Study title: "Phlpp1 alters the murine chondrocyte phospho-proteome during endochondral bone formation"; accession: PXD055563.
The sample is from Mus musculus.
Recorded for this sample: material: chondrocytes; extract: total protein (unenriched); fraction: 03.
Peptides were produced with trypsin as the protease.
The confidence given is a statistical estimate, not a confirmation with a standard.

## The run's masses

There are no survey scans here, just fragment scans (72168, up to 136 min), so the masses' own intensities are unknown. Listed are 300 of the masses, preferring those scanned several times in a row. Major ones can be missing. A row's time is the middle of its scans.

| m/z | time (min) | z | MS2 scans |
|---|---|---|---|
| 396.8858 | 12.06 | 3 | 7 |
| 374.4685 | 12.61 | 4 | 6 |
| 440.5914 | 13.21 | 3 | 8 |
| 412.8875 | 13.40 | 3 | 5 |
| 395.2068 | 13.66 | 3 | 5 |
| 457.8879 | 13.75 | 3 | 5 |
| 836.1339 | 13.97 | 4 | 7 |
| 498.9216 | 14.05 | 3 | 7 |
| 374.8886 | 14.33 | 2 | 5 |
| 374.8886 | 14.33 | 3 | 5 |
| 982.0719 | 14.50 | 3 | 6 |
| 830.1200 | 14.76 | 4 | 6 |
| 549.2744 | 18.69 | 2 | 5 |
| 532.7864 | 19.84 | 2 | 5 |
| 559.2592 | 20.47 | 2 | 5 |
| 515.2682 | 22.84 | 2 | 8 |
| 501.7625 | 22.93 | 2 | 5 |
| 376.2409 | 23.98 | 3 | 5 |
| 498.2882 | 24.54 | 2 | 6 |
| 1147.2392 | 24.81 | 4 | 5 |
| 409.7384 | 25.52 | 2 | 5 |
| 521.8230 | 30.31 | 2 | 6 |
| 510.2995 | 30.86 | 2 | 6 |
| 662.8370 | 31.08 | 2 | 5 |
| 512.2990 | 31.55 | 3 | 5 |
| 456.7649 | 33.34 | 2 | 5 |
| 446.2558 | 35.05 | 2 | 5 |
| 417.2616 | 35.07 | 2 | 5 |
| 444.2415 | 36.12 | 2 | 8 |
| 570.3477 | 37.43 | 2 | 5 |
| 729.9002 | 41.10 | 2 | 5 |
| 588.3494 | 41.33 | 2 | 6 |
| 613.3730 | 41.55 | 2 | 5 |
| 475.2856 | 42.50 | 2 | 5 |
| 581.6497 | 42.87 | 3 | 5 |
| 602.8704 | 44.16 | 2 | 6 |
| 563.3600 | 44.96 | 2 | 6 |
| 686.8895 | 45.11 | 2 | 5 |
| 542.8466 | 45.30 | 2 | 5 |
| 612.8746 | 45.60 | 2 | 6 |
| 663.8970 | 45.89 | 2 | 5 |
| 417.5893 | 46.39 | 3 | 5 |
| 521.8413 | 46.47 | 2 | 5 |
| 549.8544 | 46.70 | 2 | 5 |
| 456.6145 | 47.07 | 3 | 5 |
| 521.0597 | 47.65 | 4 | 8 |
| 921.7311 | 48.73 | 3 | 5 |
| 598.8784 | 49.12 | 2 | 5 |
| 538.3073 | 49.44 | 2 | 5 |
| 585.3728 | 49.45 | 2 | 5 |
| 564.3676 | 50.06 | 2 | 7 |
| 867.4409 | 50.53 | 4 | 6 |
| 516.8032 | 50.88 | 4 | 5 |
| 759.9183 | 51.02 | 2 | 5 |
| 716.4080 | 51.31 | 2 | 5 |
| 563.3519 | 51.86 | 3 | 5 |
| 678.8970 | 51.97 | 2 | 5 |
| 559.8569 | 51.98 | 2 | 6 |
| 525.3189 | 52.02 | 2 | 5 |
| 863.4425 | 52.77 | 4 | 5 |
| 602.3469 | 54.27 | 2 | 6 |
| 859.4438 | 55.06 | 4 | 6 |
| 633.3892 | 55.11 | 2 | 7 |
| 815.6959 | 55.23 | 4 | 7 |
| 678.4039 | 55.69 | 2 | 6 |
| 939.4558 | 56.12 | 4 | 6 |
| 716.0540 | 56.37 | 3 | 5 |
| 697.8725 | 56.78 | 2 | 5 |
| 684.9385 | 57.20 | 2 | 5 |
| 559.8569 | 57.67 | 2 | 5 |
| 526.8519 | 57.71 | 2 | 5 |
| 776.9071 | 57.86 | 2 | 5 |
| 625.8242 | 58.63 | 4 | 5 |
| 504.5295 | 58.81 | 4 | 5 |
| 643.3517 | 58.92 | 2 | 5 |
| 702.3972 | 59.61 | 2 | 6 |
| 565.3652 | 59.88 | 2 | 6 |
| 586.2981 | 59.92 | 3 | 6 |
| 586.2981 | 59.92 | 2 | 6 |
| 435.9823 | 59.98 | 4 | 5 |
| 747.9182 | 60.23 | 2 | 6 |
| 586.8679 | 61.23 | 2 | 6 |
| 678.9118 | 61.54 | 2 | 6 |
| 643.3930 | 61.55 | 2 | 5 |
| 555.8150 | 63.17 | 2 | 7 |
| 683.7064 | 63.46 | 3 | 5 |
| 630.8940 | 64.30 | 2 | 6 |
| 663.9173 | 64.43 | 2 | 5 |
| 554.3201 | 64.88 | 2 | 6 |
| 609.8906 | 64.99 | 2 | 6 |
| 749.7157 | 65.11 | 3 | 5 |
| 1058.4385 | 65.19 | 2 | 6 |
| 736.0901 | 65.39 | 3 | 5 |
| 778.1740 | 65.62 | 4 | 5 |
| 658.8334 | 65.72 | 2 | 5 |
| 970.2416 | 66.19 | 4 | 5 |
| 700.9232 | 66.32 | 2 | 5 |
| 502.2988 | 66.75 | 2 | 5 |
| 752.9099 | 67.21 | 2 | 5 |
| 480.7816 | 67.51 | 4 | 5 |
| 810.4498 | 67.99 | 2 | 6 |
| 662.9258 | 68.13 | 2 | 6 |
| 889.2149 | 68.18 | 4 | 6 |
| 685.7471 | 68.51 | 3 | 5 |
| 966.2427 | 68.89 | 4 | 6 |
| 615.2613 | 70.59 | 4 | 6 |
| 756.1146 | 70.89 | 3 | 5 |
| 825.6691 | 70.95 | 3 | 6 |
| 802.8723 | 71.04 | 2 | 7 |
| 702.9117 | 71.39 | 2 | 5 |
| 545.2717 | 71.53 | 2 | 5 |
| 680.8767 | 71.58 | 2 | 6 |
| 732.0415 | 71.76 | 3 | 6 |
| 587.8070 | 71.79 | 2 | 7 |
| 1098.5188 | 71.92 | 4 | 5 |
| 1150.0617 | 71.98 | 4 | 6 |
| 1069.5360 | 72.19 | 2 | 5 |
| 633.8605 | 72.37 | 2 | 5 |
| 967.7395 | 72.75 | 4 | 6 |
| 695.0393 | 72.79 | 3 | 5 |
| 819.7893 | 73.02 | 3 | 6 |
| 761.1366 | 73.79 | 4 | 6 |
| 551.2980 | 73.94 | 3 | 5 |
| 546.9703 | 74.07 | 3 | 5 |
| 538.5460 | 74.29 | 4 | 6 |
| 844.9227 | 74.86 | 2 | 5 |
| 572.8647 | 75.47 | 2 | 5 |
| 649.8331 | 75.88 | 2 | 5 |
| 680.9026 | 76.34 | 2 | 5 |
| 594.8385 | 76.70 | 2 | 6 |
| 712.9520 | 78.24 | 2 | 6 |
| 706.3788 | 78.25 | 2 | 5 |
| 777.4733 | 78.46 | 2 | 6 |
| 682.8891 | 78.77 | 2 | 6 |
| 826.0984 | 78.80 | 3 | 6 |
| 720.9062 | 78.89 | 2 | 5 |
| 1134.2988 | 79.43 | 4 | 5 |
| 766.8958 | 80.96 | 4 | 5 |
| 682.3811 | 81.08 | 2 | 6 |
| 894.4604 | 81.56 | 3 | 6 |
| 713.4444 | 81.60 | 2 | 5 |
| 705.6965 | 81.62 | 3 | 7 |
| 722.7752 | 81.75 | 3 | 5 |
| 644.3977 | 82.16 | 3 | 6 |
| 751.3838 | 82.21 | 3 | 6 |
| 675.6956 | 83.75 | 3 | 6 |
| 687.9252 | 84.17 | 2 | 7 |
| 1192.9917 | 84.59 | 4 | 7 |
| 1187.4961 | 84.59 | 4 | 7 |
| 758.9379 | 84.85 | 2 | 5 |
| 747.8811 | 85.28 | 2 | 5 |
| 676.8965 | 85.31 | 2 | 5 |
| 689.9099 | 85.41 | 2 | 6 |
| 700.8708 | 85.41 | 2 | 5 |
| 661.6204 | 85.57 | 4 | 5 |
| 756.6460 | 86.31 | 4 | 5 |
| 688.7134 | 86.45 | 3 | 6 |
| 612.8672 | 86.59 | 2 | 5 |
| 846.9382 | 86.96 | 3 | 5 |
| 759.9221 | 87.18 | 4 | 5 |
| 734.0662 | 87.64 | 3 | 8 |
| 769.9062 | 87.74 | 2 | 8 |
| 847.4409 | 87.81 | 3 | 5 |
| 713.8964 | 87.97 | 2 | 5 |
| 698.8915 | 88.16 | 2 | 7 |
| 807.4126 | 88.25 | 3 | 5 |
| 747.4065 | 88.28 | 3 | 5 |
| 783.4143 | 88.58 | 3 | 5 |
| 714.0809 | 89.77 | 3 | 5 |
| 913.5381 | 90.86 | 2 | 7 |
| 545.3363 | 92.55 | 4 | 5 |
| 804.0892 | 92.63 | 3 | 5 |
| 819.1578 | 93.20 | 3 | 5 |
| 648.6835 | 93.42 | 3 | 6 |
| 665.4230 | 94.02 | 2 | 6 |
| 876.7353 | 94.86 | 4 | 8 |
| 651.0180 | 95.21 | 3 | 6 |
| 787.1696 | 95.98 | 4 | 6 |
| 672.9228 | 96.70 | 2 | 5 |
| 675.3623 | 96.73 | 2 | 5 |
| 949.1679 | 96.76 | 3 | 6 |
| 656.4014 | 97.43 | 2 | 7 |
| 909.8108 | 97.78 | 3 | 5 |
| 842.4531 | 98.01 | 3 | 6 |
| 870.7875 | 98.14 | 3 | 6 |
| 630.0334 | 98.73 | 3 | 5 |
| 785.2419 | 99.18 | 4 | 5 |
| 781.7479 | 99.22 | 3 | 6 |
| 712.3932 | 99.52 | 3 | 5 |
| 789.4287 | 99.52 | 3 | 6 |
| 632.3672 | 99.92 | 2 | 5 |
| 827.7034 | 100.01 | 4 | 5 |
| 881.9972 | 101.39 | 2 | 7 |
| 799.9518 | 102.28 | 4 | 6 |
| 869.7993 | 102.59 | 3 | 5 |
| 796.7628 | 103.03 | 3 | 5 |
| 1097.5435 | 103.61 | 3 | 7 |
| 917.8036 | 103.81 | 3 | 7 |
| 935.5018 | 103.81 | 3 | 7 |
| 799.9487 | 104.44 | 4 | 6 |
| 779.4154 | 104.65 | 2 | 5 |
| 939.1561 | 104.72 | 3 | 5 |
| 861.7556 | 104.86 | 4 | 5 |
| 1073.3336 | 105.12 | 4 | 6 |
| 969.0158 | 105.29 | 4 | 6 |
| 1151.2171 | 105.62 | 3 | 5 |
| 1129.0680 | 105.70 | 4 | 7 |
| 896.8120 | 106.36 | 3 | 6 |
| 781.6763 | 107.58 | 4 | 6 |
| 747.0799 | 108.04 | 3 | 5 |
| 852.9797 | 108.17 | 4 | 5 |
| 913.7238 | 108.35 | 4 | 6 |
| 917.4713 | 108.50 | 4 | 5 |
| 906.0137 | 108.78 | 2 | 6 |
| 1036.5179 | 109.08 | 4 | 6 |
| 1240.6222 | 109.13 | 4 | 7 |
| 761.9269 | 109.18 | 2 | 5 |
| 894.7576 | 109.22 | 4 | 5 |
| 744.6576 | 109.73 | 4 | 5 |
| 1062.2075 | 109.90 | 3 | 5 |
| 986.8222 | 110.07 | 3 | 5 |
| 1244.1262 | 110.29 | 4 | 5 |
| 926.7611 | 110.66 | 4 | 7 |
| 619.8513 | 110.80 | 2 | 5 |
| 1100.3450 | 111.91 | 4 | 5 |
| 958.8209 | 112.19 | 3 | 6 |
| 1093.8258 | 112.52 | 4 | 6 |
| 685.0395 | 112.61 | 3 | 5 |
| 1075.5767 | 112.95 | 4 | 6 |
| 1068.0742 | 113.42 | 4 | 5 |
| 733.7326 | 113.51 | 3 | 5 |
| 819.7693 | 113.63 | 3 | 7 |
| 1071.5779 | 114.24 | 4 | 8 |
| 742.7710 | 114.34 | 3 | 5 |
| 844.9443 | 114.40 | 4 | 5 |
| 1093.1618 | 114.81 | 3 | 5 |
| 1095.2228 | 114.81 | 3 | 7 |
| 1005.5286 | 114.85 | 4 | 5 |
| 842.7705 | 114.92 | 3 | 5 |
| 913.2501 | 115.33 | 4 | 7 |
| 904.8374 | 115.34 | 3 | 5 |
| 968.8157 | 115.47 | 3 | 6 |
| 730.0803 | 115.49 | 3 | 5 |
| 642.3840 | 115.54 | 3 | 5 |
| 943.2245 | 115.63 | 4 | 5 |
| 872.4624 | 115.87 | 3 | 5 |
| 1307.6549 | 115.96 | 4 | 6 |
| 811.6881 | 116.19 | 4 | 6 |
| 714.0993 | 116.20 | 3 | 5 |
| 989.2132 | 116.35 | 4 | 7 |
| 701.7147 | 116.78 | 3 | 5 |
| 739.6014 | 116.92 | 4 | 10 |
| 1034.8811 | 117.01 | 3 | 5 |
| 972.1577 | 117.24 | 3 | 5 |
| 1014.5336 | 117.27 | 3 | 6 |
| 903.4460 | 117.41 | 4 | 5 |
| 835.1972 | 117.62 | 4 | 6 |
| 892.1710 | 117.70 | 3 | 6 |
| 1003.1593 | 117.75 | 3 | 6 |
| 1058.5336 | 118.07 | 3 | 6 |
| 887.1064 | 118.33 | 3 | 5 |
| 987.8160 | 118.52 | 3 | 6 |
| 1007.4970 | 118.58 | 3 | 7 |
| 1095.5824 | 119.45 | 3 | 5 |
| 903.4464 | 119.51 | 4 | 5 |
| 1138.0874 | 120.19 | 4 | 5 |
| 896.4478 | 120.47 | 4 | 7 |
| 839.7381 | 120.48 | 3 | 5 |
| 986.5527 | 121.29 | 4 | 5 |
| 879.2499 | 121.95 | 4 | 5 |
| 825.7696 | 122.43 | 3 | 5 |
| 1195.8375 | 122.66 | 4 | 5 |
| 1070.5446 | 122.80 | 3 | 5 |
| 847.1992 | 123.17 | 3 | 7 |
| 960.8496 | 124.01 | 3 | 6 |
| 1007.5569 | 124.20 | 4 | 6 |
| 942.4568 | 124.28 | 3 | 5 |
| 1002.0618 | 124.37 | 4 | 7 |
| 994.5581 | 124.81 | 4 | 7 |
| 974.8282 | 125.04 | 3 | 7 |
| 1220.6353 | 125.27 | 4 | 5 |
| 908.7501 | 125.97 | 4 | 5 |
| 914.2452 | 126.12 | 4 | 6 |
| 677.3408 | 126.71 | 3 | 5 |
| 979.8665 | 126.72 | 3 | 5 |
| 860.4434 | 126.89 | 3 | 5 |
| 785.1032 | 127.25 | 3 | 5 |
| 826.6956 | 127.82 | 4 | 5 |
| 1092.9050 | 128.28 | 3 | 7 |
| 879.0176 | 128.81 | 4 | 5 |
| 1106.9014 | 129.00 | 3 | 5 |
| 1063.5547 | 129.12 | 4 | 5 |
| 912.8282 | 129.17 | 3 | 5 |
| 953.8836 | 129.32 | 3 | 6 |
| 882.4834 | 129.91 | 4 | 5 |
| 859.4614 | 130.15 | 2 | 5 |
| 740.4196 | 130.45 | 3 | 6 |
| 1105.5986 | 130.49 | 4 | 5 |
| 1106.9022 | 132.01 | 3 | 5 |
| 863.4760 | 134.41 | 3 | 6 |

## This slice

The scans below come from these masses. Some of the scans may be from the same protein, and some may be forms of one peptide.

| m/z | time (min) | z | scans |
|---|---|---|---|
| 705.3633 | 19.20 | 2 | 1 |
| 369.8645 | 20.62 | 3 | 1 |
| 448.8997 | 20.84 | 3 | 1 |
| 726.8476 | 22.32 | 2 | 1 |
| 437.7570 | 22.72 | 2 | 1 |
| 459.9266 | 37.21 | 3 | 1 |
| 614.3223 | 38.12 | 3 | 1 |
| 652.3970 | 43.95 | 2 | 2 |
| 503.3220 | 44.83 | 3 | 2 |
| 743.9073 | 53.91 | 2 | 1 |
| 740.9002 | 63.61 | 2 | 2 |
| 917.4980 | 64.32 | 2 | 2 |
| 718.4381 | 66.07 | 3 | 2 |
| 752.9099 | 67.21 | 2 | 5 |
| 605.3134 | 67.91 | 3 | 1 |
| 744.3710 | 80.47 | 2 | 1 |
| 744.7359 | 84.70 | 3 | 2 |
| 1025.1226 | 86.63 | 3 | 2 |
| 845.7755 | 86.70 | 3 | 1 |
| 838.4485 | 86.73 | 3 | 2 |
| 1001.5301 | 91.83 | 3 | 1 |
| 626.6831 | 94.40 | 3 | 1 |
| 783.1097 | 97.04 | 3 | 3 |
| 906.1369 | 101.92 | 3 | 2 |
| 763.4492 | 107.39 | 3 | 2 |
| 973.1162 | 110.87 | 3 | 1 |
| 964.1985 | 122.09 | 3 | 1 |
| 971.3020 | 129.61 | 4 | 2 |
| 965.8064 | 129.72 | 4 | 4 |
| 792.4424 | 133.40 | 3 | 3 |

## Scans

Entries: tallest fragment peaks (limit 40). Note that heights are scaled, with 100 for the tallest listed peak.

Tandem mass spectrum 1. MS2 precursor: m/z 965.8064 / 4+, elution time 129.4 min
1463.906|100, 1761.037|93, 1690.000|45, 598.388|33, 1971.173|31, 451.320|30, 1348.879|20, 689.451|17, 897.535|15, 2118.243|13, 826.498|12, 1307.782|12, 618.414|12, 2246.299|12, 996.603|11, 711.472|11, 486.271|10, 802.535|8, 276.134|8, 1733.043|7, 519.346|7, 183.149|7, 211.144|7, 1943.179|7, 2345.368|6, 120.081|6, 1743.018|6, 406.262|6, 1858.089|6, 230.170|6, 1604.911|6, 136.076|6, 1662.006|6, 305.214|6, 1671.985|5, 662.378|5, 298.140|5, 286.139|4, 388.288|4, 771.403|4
Top hit: [TMTpro]-TIVAINK[TMTpro]DPEAPIFQVADYGIVADLFK[TMTpro], 0.99
Source protein: Electron transfer flavoprotein subunit alpha, mitochondrial (Etfa, Q99LC5)
Fragment matches: 120.081 is F immonium, 136.076 is Y immonium, 183.149 is int(PI-CO), 211.144 is int(PI), 276.134 is int(FQ), 286.139 is int(VAD), 298.140 is int(PEA), 305.214 is intact tag, 406.262 is b1, 451.320 is y1, 486.271 is int(PIFQ), 519.346 is b2, 598.388 is y2, 618.414 is b3, 662.378 is int(NK[TMTpro]D), 689.451 is b4, 711.472 is y3, 802.535 is b5, 826.498 is y4, 897.535 is y5, 996.603 is y6, 1348.879 is b7, 1463.906 is b8, 1662.006 is a10, 1671.985 is b10-H2O, 1690.000 is b10, 1733.043 is a11, 1743.018 is b11-H2O, 1761.037 is b11, 1858.089 is b12, 1943.179 is a13, 1971.173 is b13, 2118.243 is b14, 2246.299 is b15, 2345.368 is b16

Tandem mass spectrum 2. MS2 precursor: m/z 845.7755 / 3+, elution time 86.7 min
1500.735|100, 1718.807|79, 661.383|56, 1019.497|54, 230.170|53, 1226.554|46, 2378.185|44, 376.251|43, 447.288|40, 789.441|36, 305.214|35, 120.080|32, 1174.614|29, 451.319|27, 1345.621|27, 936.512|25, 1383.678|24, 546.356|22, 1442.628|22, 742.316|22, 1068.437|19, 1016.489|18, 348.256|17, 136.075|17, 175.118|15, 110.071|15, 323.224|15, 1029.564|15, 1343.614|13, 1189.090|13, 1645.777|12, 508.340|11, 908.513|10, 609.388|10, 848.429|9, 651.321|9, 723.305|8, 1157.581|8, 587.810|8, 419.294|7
Top hit: [TMTpro]-AAVDAGFVPNDMQVGQTGK[TMTpro] plus a sodium ion in place of a proton (+21.982 Da), site not determined, 0.90
Source protein: Electron transfer flavoprotein subunit alpha, mitochondrial (Etfa, Q99LC5)
Fragment matches: 120.080 is F immonium, 305.214 is intact tag, 348.256 is a1, 376.251 is b1, 419.294 is a2, 447.288 is b2, 451.319 is y1, 508.340 is y2, 546.356 is b3, 609.388 is y3, 661.383 is b4, 789.441 is b6, 908.513 is a7, 936.512 is b7, 1383.678 is b11, 1500.735 is y11

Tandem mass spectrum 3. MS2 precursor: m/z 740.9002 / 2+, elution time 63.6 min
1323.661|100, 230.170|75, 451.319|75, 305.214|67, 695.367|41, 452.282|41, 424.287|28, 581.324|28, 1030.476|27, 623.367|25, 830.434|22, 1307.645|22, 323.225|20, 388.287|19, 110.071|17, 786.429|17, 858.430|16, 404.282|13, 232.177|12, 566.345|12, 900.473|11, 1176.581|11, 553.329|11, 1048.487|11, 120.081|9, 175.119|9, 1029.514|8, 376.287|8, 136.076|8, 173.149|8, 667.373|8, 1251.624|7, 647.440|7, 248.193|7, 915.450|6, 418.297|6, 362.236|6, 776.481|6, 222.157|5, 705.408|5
Top hit: [TMTpro]-FENYGDK[TMTpro], 0.99
Source protein: Heterogeneous nuclear ribonucleoprotein U-like protein 1 (Hnrnpul1, Q8VDM6)
Fragment matches: 120.081 is F immonium, 136.076 is Y immonium, 305.214 is intact tag, 424.287 is a1, 451.319 is y1, 452.282 is b1, 553.329 is a2, 566.345 is y2, 581.324 is b2, 623.367 is y3, 667.373 is a3, 695.367 is b3, 786.429 is y4, 830.434 is a4, 858.430 is b4, 900.473 is y5, 915.450 is b5, 1029.514 is y6, 1030.476 is b6

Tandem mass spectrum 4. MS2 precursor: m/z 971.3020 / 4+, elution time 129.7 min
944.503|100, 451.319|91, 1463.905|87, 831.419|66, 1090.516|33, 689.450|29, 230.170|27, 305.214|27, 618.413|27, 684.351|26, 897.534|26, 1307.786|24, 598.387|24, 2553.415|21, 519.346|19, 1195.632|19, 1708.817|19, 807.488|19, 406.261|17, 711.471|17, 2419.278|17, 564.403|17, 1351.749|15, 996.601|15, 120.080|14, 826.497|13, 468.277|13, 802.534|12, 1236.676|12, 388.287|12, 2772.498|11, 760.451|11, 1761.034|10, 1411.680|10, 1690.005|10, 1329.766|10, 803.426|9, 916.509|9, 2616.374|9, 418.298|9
Relative to scan 1, the neutral mass is about 21.98 Da heavier. Recurring here: scan 1's b10, b11, y1, y2, y3, y4, y5 and y6.
Top hit: [TMTpro]-TIVAINK[TMTpro]DPEAPIFQVADYGIVADLFK[TMTpro] with a sodium ion in place of a proton (+21.982 Da); the site is not settled, 0.90
Source protein: Electron transfer flavoprotein subunit alpha, mitochondrial (Etfa, Q99LC5)
Fragment matches: 120.080 is F immonium, 305.214 is intact tag, 406.261 is b1, 451.319 is y1, 519.346 is b2, 598.387 is y2, 618.413 is b3, 689.450 is b4, 711.471 is y3, 802.534 is b5, 826.497 is y4, 897.534 is y5, 996.601 is y6, 1329.766 is y9, 1463.905 is b8, 1690.005 is b10, 1761.034 is b11, 2419.278 is y19, 2553.415 is b18

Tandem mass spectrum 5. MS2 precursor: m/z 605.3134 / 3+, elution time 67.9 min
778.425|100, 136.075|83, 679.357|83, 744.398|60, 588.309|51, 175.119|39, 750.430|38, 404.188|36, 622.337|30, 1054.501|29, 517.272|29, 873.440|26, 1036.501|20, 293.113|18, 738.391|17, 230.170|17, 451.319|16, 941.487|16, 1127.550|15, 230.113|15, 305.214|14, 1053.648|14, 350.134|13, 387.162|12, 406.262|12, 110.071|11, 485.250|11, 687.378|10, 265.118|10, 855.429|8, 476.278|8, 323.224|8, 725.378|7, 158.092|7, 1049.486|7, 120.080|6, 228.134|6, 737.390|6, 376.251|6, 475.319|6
Top hit: [TMTpro]-TTDGVYEGVAIGGDR, 0.99
Source protein: ATP-citrate synthase (Acly, Q91V92)
Fragment matches: 136.075 is Y immonium, 158.092 is y1-NH3, 175.119 is y1, 228.134 is int(GVA), 265.118 is int(YE-CO), 293.113 is int(YE), 305.214 is intact tag, 350.134 is int(YEG), 387.162 is y4-NH3, 404.188 is y4, 406.262 is b1, 517.272 is y5, 588.309 is y6, 622.337 is b3, 679.357 is b4, 687.378 is y7, 744.398 is y8, 750.430 is a5, 778.425 is b5, 855.429 is y9-H2O, 873.440 is y9, 941.487 is b6, 1036.501 is y10, 1127.550 is b8

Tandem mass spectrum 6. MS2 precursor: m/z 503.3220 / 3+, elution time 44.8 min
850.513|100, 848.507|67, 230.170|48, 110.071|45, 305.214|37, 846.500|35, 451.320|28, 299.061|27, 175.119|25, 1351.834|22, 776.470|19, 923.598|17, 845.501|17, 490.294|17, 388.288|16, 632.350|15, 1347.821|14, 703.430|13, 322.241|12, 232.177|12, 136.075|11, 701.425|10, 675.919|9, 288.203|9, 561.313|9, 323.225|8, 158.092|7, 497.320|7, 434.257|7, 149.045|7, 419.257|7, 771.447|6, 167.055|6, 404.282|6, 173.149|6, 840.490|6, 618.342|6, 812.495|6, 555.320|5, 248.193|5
Top hit: [TMTpro]-K[TMTpro]QAGVAIGR, 0.35; or [TMTpro]-K[TMTpro]GQALGLGR, 0.20
Source protein: PHD finger-like domain-containing protein 5A (Phf5a, P83870), if the peptide is right
Fragment matches (first sequence): 158.092 is y1-NH3, 175.119 is y1, 305.214 is intact tag, 497.320 is b4(2+), 555.320 is y6-NH3, 771.447 is y8

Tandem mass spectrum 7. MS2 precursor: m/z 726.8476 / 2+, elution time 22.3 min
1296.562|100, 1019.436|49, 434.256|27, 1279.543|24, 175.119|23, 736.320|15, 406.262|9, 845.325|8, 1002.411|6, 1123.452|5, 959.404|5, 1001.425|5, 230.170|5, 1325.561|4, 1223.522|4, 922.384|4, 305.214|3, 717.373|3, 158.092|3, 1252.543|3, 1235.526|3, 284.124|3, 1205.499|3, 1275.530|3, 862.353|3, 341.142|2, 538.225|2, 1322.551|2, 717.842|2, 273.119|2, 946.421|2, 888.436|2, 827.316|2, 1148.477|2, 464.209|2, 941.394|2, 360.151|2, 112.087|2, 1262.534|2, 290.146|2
Top hit: [TMTpro]-EPGEGGGTSSDR, 0.99
Source protein: Rab11 family-interacting protein 1 (Rab11fip1, Q9D620)
Fragment matches: 112.087 is R-NH3 immonium, 158.092 is y1-NH3, 175.119 is y1, 273.119 is y2-NH3, 284.124 is int(PGE), 290.146 is y2, 305.214 is intact tag, 341.142 is int(PGEG), 360.151 is y3-NH3, 406.262 is a1, 434.256 is b1, 464.209 is y4, 717.373 is b4, 717.842 is parent-H2O(2+), 736.320 is y8, 888.436 is b7, 922.384 is y10, 1001.425 is y11-H2O, 1002.411 is y11-NH3, 1019.436 is y11

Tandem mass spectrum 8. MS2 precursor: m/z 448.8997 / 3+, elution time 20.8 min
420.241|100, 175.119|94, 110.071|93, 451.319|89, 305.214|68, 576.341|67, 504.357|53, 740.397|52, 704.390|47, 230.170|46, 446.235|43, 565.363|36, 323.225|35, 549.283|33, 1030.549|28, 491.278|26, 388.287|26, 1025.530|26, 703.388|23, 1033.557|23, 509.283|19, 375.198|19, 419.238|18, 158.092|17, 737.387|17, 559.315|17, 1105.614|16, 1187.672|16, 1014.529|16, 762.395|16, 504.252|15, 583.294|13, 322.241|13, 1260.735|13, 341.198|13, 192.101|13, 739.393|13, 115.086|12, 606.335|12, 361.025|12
Top hit: [TMTpro]-N[Deamidated]EVNHAAER, 0.99
Source protein: Leucine-rich repeat-containing protein 1 (Lrrc1, Q80VQ1)
Fragment matches: 110.071 is H immonium, 158.092 is y1-NH3, 175.119 is y1, 305.214 is intact tag, 375.198 is y3, 420.241 is b1, 446.235 is y4, 549.283 is b2, 583.294 is y5, 762.395 is b4

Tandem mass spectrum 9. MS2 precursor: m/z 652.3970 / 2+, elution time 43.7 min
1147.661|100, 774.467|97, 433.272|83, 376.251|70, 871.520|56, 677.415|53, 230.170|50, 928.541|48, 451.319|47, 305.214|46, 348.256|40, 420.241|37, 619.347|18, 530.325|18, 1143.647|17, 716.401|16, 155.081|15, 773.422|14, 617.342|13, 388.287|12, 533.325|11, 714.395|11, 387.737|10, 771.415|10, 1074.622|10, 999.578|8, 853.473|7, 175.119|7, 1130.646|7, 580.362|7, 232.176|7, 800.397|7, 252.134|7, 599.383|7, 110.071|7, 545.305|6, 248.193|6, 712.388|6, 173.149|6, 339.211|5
Top hit: [TMTpro]-AGPPPEK[TMTpro], 0.99
Source protein: Heterogeneous nuclear ribonucleoprotein U-like protein 1 (Hnrnpul1, Q8VDM6)
Fragment matches: 155.081 is int(GP), 252.134 is int(GPP), 305.214 is intact tag, 348.256 is a1, 376.251 is b1, 387.737 is y4(2+), 433.272 is b2, 451.319 is y1, 530.325 is b3, 580.362 is y2, 677.415 is y3, 774.467 is y4, 853.473 is b6, 871.520 is y5, 928.541 is y6

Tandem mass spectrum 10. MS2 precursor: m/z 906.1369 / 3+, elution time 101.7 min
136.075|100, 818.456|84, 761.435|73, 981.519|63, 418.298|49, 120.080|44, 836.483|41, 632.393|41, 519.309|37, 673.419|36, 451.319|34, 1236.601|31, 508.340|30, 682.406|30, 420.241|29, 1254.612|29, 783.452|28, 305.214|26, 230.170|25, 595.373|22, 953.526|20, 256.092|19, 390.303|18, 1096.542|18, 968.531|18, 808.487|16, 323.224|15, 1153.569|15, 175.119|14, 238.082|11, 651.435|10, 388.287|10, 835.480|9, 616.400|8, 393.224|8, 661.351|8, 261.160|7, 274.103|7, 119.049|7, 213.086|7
Top hit: [TMTpro]-DVLEGYN[Deamidated]GTIFAYGQTSSGK[TMTpro], 0.99
Source protein: Kinesin-1 heavy chain (Kif5b, Q61768) (or a close relative)
Fragment matches: 120.080 is F immonium, 136.075 is Y immonium, 256.092 is int(N[Deamidated]GT-H2O), 261.160 is int(IF), 274.103 is int(N[Deamidated]GT), 305.214 is intact tag, 420.241 is b1, 451.319 is y1, 508.340 is y2, 519.309 is b2, 595.373 is y3, 632.393 is b3, 682.406 is y4, 761.435 is b4, 783.452 is y5, 818.456 is b5, 953.526 is a6, 968.531 is y7, 981.519 is b6, 1096.542 is b7, 1153.569 is b8, 1236.601 is b9-H2O, 1254.612 is b9

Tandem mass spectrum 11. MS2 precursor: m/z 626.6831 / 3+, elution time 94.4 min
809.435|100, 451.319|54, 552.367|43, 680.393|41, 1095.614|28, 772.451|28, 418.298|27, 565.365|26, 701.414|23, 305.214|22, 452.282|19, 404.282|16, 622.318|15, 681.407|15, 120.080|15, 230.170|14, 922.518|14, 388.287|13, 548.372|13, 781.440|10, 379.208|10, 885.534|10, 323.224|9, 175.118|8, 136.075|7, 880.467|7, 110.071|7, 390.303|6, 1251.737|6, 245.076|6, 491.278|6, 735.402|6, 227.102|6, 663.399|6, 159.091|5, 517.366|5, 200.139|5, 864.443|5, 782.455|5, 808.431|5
Top hit: [TMTpro]-FLDEISSTETK[TMTpro], 0.99
Source protein: Ras GTPase-activating protein 2 (Rasa2, P58069)
Fragment matches: 120.080 is F immonium, 245.076 is int(DE), 305.214 is intact tag, 451.319 is y1, 452.282 is b1, 552.367 is y2, 565.365 is b2, 663.399 is y3-H2O, 680.393 is b3, 681.407 is y3, 781.440 is a4, 782.455 is y4, 809.435 is b4, 922.518 is b5

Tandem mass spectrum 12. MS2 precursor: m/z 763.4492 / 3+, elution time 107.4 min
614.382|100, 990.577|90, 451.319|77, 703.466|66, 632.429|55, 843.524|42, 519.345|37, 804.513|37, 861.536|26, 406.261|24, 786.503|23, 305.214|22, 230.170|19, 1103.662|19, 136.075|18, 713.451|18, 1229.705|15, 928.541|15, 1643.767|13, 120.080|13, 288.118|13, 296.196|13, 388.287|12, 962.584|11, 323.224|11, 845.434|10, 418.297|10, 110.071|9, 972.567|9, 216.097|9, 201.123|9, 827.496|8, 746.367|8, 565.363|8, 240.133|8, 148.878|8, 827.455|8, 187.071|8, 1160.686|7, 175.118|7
Top hit: [TMTpro]-TILATGELGSLTNVYK[TMTpro], 0.99
Source protein: Deoxyribose-phosphate aldolase (Dera, Q91YP3)
Fragment matches: 136.075 is Y immonium, 187.071 is int(GE), 201.123 is int(SL), 216.097 is int(TN), 288.118 is int(TGE), 305.214 is intact tag, 406.261 is b1, 451.319 is y1, 519.345 is b2, 614.382 is y2, 632.429 is b3, 703.466 is b4, 713.451 is y3, 786.503 is b5-H2O, 804.513 is b5, 827.496 is y4, 843.524 is b6-H2O, 861.536 is b6, 928.541 is y5, 962.584 is a7, 972.567 is b7-H2O, 990.577 is b7, 1103.662 is b8, 1160.686 is b9, 1229.705 is b10-H2O

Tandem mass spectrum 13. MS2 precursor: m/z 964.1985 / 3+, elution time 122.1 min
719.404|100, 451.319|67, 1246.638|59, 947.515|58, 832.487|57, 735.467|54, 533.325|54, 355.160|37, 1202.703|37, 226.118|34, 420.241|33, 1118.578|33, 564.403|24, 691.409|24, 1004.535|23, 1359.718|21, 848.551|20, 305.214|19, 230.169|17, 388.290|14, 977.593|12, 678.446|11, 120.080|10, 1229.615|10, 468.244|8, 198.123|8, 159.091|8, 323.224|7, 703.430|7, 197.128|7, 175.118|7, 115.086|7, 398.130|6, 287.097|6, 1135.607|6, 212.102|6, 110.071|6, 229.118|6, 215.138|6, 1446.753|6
Top hit: [TMTpro]-DLWLDGNQLSELPQEIGNLK[TMTpro], 0.99
Source protein: Leucine-rich repeat-containing protein 1 (Lrrc1, Q80VQ1)
Fragment matches: 159.091 is W immonium, 198.123 is int(PQ-CO), 226.118 is int(PQ), 229.118 is int(LD), 287.097 is int(DGN), 305.214 is intact tag, 355.160 is int(PQE), 420.241 is b1, 451.319 is y1, 468.244 is int(ELPQ), 533.325 is b2, 564.403 is y2, 678.446 is y3, 691.409 is a3, 719.404 is b3, 735.467 is y4, 832.487 is b4, 848.551 is y5, 947.515 is b5, 977.593 is y6, 1004.535 is b6, 1118.578 is b7, 1202.703 is y8, 1229.615 is b8-NH3, 1246.638 is b8, 1359.718 is b9, 1446.753 is b10

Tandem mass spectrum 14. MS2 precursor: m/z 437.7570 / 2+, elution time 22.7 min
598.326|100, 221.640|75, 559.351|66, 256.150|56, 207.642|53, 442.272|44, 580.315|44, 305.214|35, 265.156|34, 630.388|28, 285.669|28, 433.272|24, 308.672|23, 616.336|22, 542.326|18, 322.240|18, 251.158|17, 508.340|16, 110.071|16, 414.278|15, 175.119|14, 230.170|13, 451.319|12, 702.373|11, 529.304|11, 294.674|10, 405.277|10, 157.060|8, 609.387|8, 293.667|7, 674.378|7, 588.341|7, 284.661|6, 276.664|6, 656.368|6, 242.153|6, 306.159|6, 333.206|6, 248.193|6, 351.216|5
Top hit: no reliable match

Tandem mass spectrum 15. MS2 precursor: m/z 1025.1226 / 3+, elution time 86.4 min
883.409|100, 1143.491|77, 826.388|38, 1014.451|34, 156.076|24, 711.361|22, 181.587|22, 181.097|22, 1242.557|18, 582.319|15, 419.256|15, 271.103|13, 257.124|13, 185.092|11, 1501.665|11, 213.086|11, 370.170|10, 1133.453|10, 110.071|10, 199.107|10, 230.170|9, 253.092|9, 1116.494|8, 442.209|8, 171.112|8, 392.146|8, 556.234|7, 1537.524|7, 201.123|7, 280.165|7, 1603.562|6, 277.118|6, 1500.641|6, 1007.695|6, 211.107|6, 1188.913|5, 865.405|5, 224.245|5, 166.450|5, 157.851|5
Top hit: [TMTpro]-NYEDGMEVETTPTVAGQFEDADVDH, 0.99
Source protein: Methylosome subunit pICln (Clns1a, Q61189)
Fragment matches: 110.071 is H immonium, 156.076 is y1, 171.112 is int(VA), 181.097 is int(TP-H2O), 199.107 is int(TP), 201.123 is int(TV), 253.092 is y2-H2O, 257.124 is int(AGQ), 271.103 is y2, 277.118 is int(FE), 370.170 is y3, 392.146 is int(FED), 419.256 is b1, 556.234 is y5, 582.319 is b2, 711.361 is b3, 826.388 is b4, 865.405 is b5-H2O, 883.409 is b5, 1014.451 is b6, 1143.491 is b7, 1242.557 is b8

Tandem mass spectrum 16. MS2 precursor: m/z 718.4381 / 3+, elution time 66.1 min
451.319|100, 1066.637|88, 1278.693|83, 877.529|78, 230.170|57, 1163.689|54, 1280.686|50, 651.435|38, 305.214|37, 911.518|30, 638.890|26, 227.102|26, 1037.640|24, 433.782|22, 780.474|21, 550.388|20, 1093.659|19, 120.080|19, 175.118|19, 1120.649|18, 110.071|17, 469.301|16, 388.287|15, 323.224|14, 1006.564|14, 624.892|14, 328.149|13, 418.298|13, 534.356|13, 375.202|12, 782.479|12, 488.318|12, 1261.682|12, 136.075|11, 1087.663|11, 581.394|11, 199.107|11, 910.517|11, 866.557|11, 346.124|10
Top hit: [TMTpro]-K[TMTpro]EAEPLPETVK[TMTpro], 0.99
Source protein: Mediator of RNA polymerase II transcription subunit 6 (Med6, Q921D4)
Fragment matches: 199.107 is int(EP-CO), 227.102 is int(EP), 305.214 is intact tag, 328.149 is int(PET), 433.782 is b2(2+), 451.319 is y1, 469.301 is b3(2+), 550.388 is y2, 638.890 is b6(2+), 651.435 is y3, 780.474 is y4, 866.557 is b2, 877.529 is y5, 1066.637 is b4, 1087.663 is y7, 1163.689 is b5

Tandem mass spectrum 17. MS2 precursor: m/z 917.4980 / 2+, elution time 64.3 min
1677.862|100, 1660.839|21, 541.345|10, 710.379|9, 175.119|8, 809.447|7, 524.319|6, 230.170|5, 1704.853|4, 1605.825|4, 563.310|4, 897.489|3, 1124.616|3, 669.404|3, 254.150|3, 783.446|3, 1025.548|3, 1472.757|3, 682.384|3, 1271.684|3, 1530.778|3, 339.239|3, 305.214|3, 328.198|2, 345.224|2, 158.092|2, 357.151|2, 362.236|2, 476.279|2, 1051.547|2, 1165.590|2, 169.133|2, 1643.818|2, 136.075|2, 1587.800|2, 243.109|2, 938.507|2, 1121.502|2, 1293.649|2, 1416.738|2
Top hit: [TMTpro]-GGGSFVQNNQPVGLR, 0.99
Source protein: Kinesin-1 heavy chain (Kif5b, Q61768)
Fragment matches: 158.092 is y1-NH3, 175.119 is y1, 254.150 is int(PVG), 305.214 is intact tag, 328.198 is y3-NH3, 345.224 is y3, 357.151 is int(QNN), 362.236 is b1, 476.279 is b3, 524.319 is y5-NH3, 541.345 is y5, 563.310 is b4, 669.404 is y6, 682.384 is a5, 710.379 is b5, 783.446 is y7, 809.447 is b6, 897.489 is y8, 1025.548 is y9, 1051.547 is b8, 1124.616 is y10, 1165.590 is b9, 1271.684 is y11, 1293.649 is b10, 1472.757 is y14

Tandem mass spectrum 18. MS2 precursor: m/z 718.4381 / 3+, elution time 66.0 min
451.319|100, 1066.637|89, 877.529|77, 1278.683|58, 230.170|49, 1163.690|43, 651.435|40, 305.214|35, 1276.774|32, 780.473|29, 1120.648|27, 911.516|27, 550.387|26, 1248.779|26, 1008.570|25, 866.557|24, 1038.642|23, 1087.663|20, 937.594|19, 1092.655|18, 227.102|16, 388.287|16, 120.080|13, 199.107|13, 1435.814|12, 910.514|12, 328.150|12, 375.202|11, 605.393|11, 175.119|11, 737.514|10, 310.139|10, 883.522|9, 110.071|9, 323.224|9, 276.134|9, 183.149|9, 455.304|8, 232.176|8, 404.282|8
The same precursor as scan 16 and at about the same time. The peaks in common include scan 16's b4, b5, y1, y2, y3, y4, y5 and y7.
Top hit: [TMTpro]-K[TMTpro]EAEPLPETVK[TMTpro], 0.99
Source protein: Mediator of RNA polymerase II transcription subunit 6 (Med6, Q921D4)
Fragment matches: 199.107 is int(EP-CO), 227.102 is int(EP), 305.214 is intact tag, 310.139 is int(PET-H2O), 328.150 is int(PET), 451.319 is y1, 550.387 is y2, 651.435 is y3, 737.514 is b1, 780.473 is y4, 866.557 is b2, 877.529 is y5, 937.594 is b3, 1038.642 is a4, 1066.637 is b4, 1087.663 is y7, 1163.690 is b5, 1248.779 is a6, 1276.774 is b6

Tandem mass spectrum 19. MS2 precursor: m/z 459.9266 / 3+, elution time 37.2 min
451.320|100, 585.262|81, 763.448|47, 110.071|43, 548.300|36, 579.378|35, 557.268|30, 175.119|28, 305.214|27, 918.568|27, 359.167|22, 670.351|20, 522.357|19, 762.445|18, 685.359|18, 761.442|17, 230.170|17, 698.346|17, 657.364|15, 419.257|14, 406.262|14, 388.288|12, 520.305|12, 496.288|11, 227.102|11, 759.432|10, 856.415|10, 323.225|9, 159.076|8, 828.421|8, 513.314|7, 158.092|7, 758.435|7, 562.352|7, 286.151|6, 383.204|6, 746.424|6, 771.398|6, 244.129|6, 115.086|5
Top hit: SDRPELTGAK[TMTpro], 0.99
Source protein: Electron transfer flavoprotein subunit alpha, mitochondrial (Etfa, Q99LC5)
Fragment matches: 305.214 is intact tag, 359.167 is b3, 383.204 is int(RPE), 451.320 is y1, 496.288 is int(RPEL), 522.357 is y2, 557.268 is a5, 562.352 is y3-NH3, 579.378 is y3, 585.262 is b5, 670.351 is a6, 698.346 is b6, 828.421 is a8, 856.415 is b8

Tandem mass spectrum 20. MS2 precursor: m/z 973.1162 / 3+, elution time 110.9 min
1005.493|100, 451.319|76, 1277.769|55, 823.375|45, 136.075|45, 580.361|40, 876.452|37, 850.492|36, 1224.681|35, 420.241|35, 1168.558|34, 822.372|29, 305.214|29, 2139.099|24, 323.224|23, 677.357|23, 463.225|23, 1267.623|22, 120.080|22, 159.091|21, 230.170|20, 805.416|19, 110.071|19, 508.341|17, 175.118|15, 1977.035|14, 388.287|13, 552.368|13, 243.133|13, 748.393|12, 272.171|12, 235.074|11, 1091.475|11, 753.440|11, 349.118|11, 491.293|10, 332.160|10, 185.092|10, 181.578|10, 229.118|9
Top hit: M[Oxidation]SNWQGAIDSC[Carbamidomethyl]LEALEMDPSNTK[TMTpro], 0.80; or MSNWQGAIDSC[Carbamidomethyl]LEALEM[Oxidation]DPSNTK[TMTpro], 0.05
Source protein: Peptidyl-prolyl cis-trans isomerase D (Ppid, Q9CR16)
Fragment matches (first sequence): 159.091 is W immonium, 235.074 is b2, 305.214 is intact tag, 349.118 is b3, 451.319 is y1, 552.368 is y2, 753.440 is y4, 850.492 is y5

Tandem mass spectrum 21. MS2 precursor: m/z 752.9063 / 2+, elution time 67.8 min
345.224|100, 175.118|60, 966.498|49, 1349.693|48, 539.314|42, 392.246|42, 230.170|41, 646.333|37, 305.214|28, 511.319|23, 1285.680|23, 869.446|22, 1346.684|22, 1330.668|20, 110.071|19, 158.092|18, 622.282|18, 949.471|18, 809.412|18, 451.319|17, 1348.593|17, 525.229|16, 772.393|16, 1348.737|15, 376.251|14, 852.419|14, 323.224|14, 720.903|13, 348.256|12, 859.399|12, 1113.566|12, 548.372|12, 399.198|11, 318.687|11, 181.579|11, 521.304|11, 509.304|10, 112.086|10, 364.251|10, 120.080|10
Top hit: [TMTpro]-SFPPPGSADGLR, 0.99
Source protein: Methylosome subunit pICln (Clns1a, Q61189)
Fragment matches: 112.086 is R-NH3 immonium, 120.080 is F immonium, 158.092 is y1-NH3, 175.118 is y1, 305.214 is intact tag, 345.224 is y3, 364.251 is a1, 392.246 is b1, 511.319 is a2, 521.304 is b2-H2O, 525.229 is int(PPGSAD), 539.314 is b2, 772.393 is y8, 852.419 is y9-NH3, 869.446 is y9, 949.471 is y10-NH3, 966.498 is y10, 1113.566 is y11

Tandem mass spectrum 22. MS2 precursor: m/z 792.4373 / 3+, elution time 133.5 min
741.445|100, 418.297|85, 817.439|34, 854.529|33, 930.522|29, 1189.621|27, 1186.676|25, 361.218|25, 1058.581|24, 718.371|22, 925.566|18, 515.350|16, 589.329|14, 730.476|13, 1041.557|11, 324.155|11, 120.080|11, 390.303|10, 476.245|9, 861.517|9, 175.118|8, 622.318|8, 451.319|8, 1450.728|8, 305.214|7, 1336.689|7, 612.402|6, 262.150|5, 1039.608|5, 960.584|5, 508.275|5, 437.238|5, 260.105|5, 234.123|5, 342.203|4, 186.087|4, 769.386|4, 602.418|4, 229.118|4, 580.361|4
Top hit: [TMTpro]-LPPEIANFMQLVELDVSR, 0.99
Source protein: Leucine-rich repeat-containing protein 1 (Lrrc1, Q80VQ1)
Fragment matches: 120.080 is F immonium, 175.118 is y1, 186.087 is int(AN), 229.118 is int(VE), 260.105 is int(MQ), 262.150 is y2, 305.214 is intact tag, 324.155 is int(PPE), 342.203 is int(LVE), 361.218 is y3, 390.303 is a1, 418.297 is b1, 437.238 is int(PPEI), 476.245 is y4, 508.275 is int(PPEIA), 515.350 is b2, 589.329 is y5, 612.402 is b3, 622.318 is int(PPEIAN), 718.371 is y6, 741.445 is b4, 817.439 is y7, 854.529 is b5, 925.566 is b6, 930.522 is y8, 1039.608 is b7, 1041.557 is y9-NH3, 1058.581 is y9, 1186.676 is b8, 1189.621 is y10, 1336.689 is y11, 1450.728 is y12
Probable second peptide in the scan: [TMTpro]-ALLQMVQQFAVDFEK[TMTpro] [z=3] - 451.319 is y1, 580.361 is y2, 602.418 is b3, 730.476 is b4, 861.517 is b5, 960.584 is b6

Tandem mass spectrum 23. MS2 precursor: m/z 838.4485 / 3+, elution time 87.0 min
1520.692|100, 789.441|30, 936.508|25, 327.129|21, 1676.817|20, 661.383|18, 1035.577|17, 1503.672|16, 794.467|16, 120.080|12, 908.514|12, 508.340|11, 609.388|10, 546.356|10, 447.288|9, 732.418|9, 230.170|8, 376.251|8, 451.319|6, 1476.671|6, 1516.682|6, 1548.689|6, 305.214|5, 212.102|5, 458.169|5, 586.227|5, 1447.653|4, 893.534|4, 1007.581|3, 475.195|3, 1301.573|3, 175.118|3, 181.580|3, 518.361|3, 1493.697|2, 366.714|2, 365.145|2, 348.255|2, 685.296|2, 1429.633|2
Relative to scan 2, the neutral mass is about 21.98 Da lighter. Shared peaks include that scan's b2, b3, b4, b6, b7, y1, y2 and y3.
Top hit: [TMTpro]-AAVDAGFVPNDMQVGQTGK[TMTpro], 0.99
Source protein: Electron transfer flavoprotein subunit alpha, mitochondrial (Etfa, Q99LC5)
Fragment matches: 120.080 is F immonium, 212.102 is int(PN), 305.214 is intact tag, 327.129 is int(PND), 348.255 is a1, 376.251 is b1, 447.288 is b2, 451.319 is y1, 458.169 is int(PNDM), 508.340 is y2, 518.361 is a3, 546.356 is b3, 586.227 is int(PNDMQ), 609.388 is y3, 661.383 is b4, 685.296 is int(PNDMQV), 732.418 is b5, 789.441 is b6, 794.467 is y5, 893.534 is y6, 908.514 is a7, 936.508 is b7, 1007.581 is a8, 1035.577 is b8

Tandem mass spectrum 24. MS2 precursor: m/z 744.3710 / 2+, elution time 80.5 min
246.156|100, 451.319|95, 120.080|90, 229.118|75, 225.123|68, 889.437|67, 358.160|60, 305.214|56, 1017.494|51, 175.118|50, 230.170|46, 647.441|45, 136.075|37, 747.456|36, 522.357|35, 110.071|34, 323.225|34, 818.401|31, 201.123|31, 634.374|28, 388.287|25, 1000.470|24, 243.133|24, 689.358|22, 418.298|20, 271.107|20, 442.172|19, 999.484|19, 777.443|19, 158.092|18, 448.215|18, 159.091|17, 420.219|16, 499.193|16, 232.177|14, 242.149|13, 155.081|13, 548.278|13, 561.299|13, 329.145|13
Top hit: none found

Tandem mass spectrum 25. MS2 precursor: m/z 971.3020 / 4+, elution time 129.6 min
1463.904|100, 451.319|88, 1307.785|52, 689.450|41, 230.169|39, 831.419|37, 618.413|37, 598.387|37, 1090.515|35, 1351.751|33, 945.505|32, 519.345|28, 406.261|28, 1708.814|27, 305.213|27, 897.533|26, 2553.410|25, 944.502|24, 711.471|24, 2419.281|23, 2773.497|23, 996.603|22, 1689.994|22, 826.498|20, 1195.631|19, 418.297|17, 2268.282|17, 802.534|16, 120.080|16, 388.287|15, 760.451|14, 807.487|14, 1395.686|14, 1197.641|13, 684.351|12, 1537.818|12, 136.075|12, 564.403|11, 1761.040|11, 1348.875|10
Top hit: not identified

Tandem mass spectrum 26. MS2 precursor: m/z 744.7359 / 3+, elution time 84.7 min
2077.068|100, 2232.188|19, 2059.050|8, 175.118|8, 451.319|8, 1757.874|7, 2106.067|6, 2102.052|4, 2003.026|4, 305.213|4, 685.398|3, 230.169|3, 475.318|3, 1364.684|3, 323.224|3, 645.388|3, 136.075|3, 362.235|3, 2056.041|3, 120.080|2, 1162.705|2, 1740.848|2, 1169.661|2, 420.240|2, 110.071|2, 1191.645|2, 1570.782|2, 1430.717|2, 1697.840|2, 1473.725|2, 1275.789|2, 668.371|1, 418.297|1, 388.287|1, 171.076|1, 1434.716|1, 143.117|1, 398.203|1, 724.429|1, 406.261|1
Top hit: no confident match

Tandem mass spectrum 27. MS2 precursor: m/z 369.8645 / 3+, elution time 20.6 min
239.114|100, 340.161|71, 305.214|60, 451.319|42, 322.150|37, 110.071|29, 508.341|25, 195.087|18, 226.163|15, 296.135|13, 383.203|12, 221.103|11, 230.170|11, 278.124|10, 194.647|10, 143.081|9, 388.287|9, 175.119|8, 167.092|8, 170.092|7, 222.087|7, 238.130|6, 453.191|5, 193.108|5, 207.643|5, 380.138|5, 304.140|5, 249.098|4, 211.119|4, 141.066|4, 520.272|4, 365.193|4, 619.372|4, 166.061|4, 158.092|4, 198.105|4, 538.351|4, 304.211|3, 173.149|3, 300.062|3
Top hit: THTMEGK[TMTpro], 0.90
Source protein: Kinesin-1 heavy chain (Kif5b, Q61768) (or a close relative)
Fragment matches: 110.071 is H immonium, 211.119 is a2, 221.103 is b2-H2O, 226.163 is y1(2+), 239.114 is b2, 305.214 is intact tag, 322.150 is b3-H2O, 340.161 is b3, 451.319 is y1, 453.191 is b4-H2O, 508.341 is y2, 619.372 is y3-H2O

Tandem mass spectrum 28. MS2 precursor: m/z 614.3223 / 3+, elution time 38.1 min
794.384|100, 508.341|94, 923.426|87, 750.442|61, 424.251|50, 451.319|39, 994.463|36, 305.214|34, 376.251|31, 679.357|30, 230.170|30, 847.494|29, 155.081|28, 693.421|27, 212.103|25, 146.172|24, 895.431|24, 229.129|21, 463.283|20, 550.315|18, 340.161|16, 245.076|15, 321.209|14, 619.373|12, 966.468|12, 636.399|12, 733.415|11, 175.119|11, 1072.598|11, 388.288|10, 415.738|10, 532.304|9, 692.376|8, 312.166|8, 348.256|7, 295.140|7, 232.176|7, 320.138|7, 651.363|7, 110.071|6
Top hit: [TMTpro]-ASSEDEAPGGQGK[TMTpro], 0.99
Source protein: Retinoic acid receptor gamma (Rarg, P18911)
Fragment matches: 155.081 is int(PG), 212.103 is int(PGG), 245.076 is int(ED), 305.214 is intact tag, 340.161 is int(PGGQ), 348.256 is a1, 376.251 is b1, 415.738 is y6-NH3(2+), 424.251 is y6(2+), 451.319 is y1, 463.283 is b2, 508.341 is y2, 532.304 is b3-H2O, 550.315 is b3, 619.373 is y3-NH3, 636.399 is y3, 651.363 is a4, 679.357 is b4, 693.421 is y4, 733.415 is y5-NH3, 750.442 is y5, 794.384 is b5, 847.494 is y6, 895.431 is a6, 923.426 is b6, 966.468 is a7, 994.463 is b7

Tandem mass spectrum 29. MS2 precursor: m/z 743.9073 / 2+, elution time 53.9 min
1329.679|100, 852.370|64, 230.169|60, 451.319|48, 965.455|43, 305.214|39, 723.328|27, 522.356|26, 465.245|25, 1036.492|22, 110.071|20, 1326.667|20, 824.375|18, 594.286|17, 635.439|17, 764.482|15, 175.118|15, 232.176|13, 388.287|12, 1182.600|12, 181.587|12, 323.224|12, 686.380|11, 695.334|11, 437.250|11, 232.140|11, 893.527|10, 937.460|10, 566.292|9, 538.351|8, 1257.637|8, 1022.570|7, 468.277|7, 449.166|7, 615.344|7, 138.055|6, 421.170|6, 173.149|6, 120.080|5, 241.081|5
Top hit: [TMTpro]-C[Carbamidomethyl]EEELAK[TMTpro], 0.99
Source protein: Kinesin-1 heavy chain (Kif5b, Q61768)
Fragment matches: 305.214 is intact tag, 437.250 is a1, 451.319 is y1, 465.245 is b1, 522.356 is y2, 566.292 is a2, 594.286 is b2, 635.439 is y3, 695.334 is a3, 723.328 is b3, 764.482 is y4, 824.375 is a4, 852.370 is b4, 893.527 is y5, 937.460 is a5, 965.455 is b5, 1022.570 is y6, 1036.492 is b6

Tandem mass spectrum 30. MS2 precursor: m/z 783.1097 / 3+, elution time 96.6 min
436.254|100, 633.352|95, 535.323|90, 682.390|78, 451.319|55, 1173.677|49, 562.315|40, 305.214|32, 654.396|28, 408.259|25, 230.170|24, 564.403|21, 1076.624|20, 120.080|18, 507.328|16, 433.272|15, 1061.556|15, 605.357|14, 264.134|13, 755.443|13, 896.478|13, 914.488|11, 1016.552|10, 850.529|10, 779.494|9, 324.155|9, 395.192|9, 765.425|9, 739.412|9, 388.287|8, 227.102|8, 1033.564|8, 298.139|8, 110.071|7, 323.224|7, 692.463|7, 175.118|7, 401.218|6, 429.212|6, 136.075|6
Top hit: [TMTpro]-QEAPPSFLPPEASQLK[TMTpro], 0.99
Source protein: Heterogeneous nuclear ribonucleoprotein U-like protein 1 (Hnrnpul1, Q8VDM6)
Fragment matches: 120.080 is F immonium, 227.102 is int(PE), 298.139 is int(EAP), 305.214 is intact tag, 324.155 is int(PPE), 395.192 is int(EAPP), 429.212 is int(PPSF), 433.272 is b1, 451.319 is y1, 562.315 is b2, 564.403 is y2, 605.357 is a3, 633.352 is b3, 692.463 is y3, 779.494 is y4, 850.529 is y5, 896.478 is b6-H2O, 914.488 is b6, 1033.564 is a7, 1061.556 is b7, 1076.624 is y7, 1173.677 is y8

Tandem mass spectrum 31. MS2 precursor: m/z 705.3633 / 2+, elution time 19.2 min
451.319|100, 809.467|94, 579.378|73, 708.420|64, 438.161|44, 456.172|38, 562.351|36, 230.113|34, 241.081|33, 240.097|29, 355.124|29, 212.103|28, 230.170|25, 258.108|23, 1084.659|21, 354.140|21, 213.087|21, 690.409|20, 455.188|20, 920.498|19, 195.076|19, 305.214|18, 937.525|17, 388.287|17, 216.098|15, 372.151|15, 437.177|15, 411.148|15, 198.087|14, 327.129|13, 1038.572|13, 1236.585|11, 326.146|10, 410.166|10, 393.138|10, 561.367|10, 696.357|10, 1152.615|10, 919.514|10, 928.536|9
Top hit: QENTQTEQK[TMTpro], 0.99
Source protein: Kinesin-1 heavy chain (Kif5b, Q61768)
Fragment matches: 198.087 is int(NT-H2O), 216.098 is int(NT), 230.113 is a2, 240.097 is b2-H2O, 241.081 is b2-NH3, 258.108 is b2, 305.214 is intact tag, 354.140 is b3-H2O, 355.124 is b3-NH3, 372.151 is b3, 451.319 is y1, 455.188 is b4-H2O, 456.172 is b4-NH3, 561.367 is y2-H2O, 562.351 is y2-NH3, 579.378 is y2, 690.409 is y3-H2O, 696.357 is parent-H2O(2+), 708.420 is y3, 809.467 is y4, 919.514 is y5-H2O, 920.498 is y5-NH3, 937.525 is y5, 1038.572 is y6, 1152.615 is y7

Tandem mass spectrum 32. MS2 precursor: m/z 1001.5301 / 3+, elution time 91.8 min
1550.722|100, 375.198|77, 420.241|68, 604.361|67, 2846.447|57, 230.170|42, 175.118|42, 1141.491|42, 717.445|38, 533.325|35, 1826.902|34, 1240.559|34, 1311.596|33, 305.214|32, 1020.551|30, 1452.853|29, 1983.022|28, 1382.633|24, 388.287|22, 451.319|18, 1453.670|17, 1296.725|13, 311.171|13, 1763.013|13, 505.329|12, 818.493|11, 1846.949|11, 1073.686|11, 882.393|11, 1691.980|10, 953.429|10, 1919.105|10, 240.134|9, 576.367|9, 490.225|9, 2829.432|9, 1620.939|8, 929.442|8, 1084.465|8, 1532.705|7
Top hit: [TMTpro]-DIAITSDK[TMTpro]PAAAVGMAGSFTDAER, 0.99
Source protein: Kinesin-1 heavy chain (Kif5b, Q61768)
Fragment matches: 175.118 is y1, 240.134 is int(PAA), 305.214 is intact tag, 311.171 is int(PAAA), 375.198 is y3, 420.241 is b1, 490.225 is y4, 505.329 is a2, 533.325 is b2, 576.367 is a3, 604.361 is b3, 717.445 is b4, 818.493 is b5, 882.393 is y8, 953.429 is y9, 1020.551 is b7, 1084.465 is y10, 1141.491 is y11, 1240.559 is y12, 1311.596 is y13, 1382.633 is y14, 1452.853 is b8, 1453.670 is y15, 1532.705 is y16-H2O, 1550.722 is y16, 1620.939 is b10, 1691.980 is b11, 1763.013 is b12, 1919.105 is b14, 1983.022 is y17

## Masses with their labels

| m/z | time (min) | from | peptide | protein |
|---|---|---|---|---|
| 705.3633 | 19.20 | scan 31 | QENTQTEQK[TMTpro] | Kif5b |
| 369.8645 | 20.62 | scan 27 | THTMEGK[TMTpro] | Kif5b (or a close relative) |
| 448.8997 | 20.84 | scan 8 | [TMTpro]-N[Deamidated]EVNHAAER | Lrrc1 |
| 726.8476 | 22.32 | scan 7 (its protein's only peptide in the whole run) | [TMTpro]-EPGEGGGTSSDR | Rab11fip1 (rests on one peptide) |
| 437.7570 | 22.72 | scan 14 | no label | - |
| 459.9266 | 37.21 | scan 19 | SDRPELTGAK[TMTpro] | Etfa |
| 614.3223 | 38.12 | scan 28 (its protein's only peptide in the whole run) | [TMTpro]-ASSEDEAPGGQGK[TMTpro] | Rarg (rests on one peptide) |
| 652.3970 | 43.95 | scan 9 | [TMTpro]-AGPPPEK[TMTpro] | Hnrnpul1 |
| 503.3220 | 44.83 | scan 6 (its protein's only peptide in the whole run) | [TMTpro]-K[TMTpro]QAGVAIGR (only a guess) | Phf5a, if the peptide is right (rests on one peptide) |
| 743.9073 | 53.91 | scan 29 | [TMTpro]-C[Carbamidomethyl]EEELAK[TMTpro] | Kif5b |
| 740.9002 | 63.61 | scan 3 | [TMTpro]-FENYGDK[TMTpro] | Hnrnpul1 |
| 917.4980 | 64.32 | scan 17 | [TMTpro]-GGGSFVQNNQPVGLR | Kif5b |
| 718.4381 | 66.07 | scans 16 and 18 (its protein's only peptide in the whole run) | [TMTpro]-K[TMTpro]EAEPLPETVK[TMTpro] | Med6 (rests on one peptide) |
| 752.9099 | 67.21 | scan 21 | [TMTpro]-SFPPPGSADGLR | Clns1a |
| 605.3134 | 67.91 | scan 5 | [TMTpro]-TTDGVYEGVAIGGDR | Acly |
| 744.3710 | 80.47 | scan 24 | no label | - |
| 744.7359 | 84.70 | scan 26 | no label | - |
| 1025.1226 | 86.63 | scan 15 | [TMTpro]-NYEDGMEVETTPTVAGQFEDADVDH | Clns1a |
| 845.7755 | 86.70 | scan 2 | [TMTpro]-AAVDAGFVPNDMQVGQTGK[TMTpro] plus a sodium ion in place of a proton (+21.982 Da), site not determined | Etfa |
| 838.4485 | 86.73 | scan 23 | [TMTpro]-AAVDAGFVPNDMQVGQTGK[TMTpro] | Etfa |
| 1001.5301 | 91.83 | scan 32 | [TMTpro]-DIAITSDK[TMTpro]PAAAVGMAGSFTDAER | Kif5b |
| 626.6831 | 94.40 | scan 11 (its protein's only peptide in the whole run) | [TMTpro]-FLDEISSTETK[TMTpro] | Rasa2 (rests on one peptide) |
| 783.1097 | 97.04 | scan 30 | [TMTpro]-QEAPPSFLPPEASQLK[TMTpro] | Hnrnpul1 |
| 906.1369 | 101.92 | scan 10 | [TMTpro]-DVLEGYN[Deamidated]GTIFAYGQTSSGK[TMTpro] | Kif5b (or a close relative) |
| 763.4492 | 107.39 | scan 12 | [TMTpro]-TILATGELGSLTNVYK[TMTpro] | Dera |
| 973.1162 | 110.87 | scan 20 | M[Oxidation]SNWQGAIDSC[Carbamidomethyl]LEALEMDPSNTK[TMTpro] (site uncertain) | Ppid |
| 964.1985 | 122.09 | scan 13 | [TMTpro]-DLWLDGNQLSELPQEIGNLK[TMTpro] | Lrrc1 |
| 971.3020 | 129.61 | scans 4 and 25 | [TMTpro]-TIVAINK[TMTpro]DPEAPIFQVADYGIVADLFK[TMTpro] + a sodium ion in place of a proton (+21.982 Da) (site open) | Etfa |
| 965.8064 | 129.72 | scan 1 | [TMTpro]-TIVAINK[TMTpro]DPEAPIFQVADYGIVADLFK[TMTpro] | Etfa |
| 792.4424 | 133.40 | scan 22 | [TMTpro]-LPPEIANFMQLVELDVSR | Lrrc1 |

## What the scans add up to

- Scans 1, 2, 4, 19 and 23: 3 peptides of Electron transfer flavoprotein subunit alpha, mitochondrial (Etfa, Q99LC5). These scans cover residues 207-216, 250-268 and 295-321 of its 333 residues.
- Scans 3, 9 and 30: 3 peptides of Heterogeneous nuclear ribonucleoprotein U-like protein 1 (Hnrnpul1, Q8VDM6). These scans cover residues 148-163, 317-323 and 602-608 of its 859 residues.
- Scans 8, 13 and 22: 3 peptides of Leucine-rich repeat-containing protein 1 (Lrrc1, Q80VQ1). These scans cover residues 74-91, 201-220 and 511-519 of its 524 residues.
- Scans 10, 17, 27, 29, 31 and 32: 6 peptides of Kinesin-1 heavy chain (Kif5b, Q61768). These scans cover residues 72-98, 214-222, 395-418, 421-427 and 942-956 of its 963 residues. 2 of the peptides could also come from a close relative.
- Scans 15 and 21: 2 peptides of Methylosome subunit pICln (Clns1a, Q61189). These scans cover residues 6-17 and 212-236 of its 236 residues.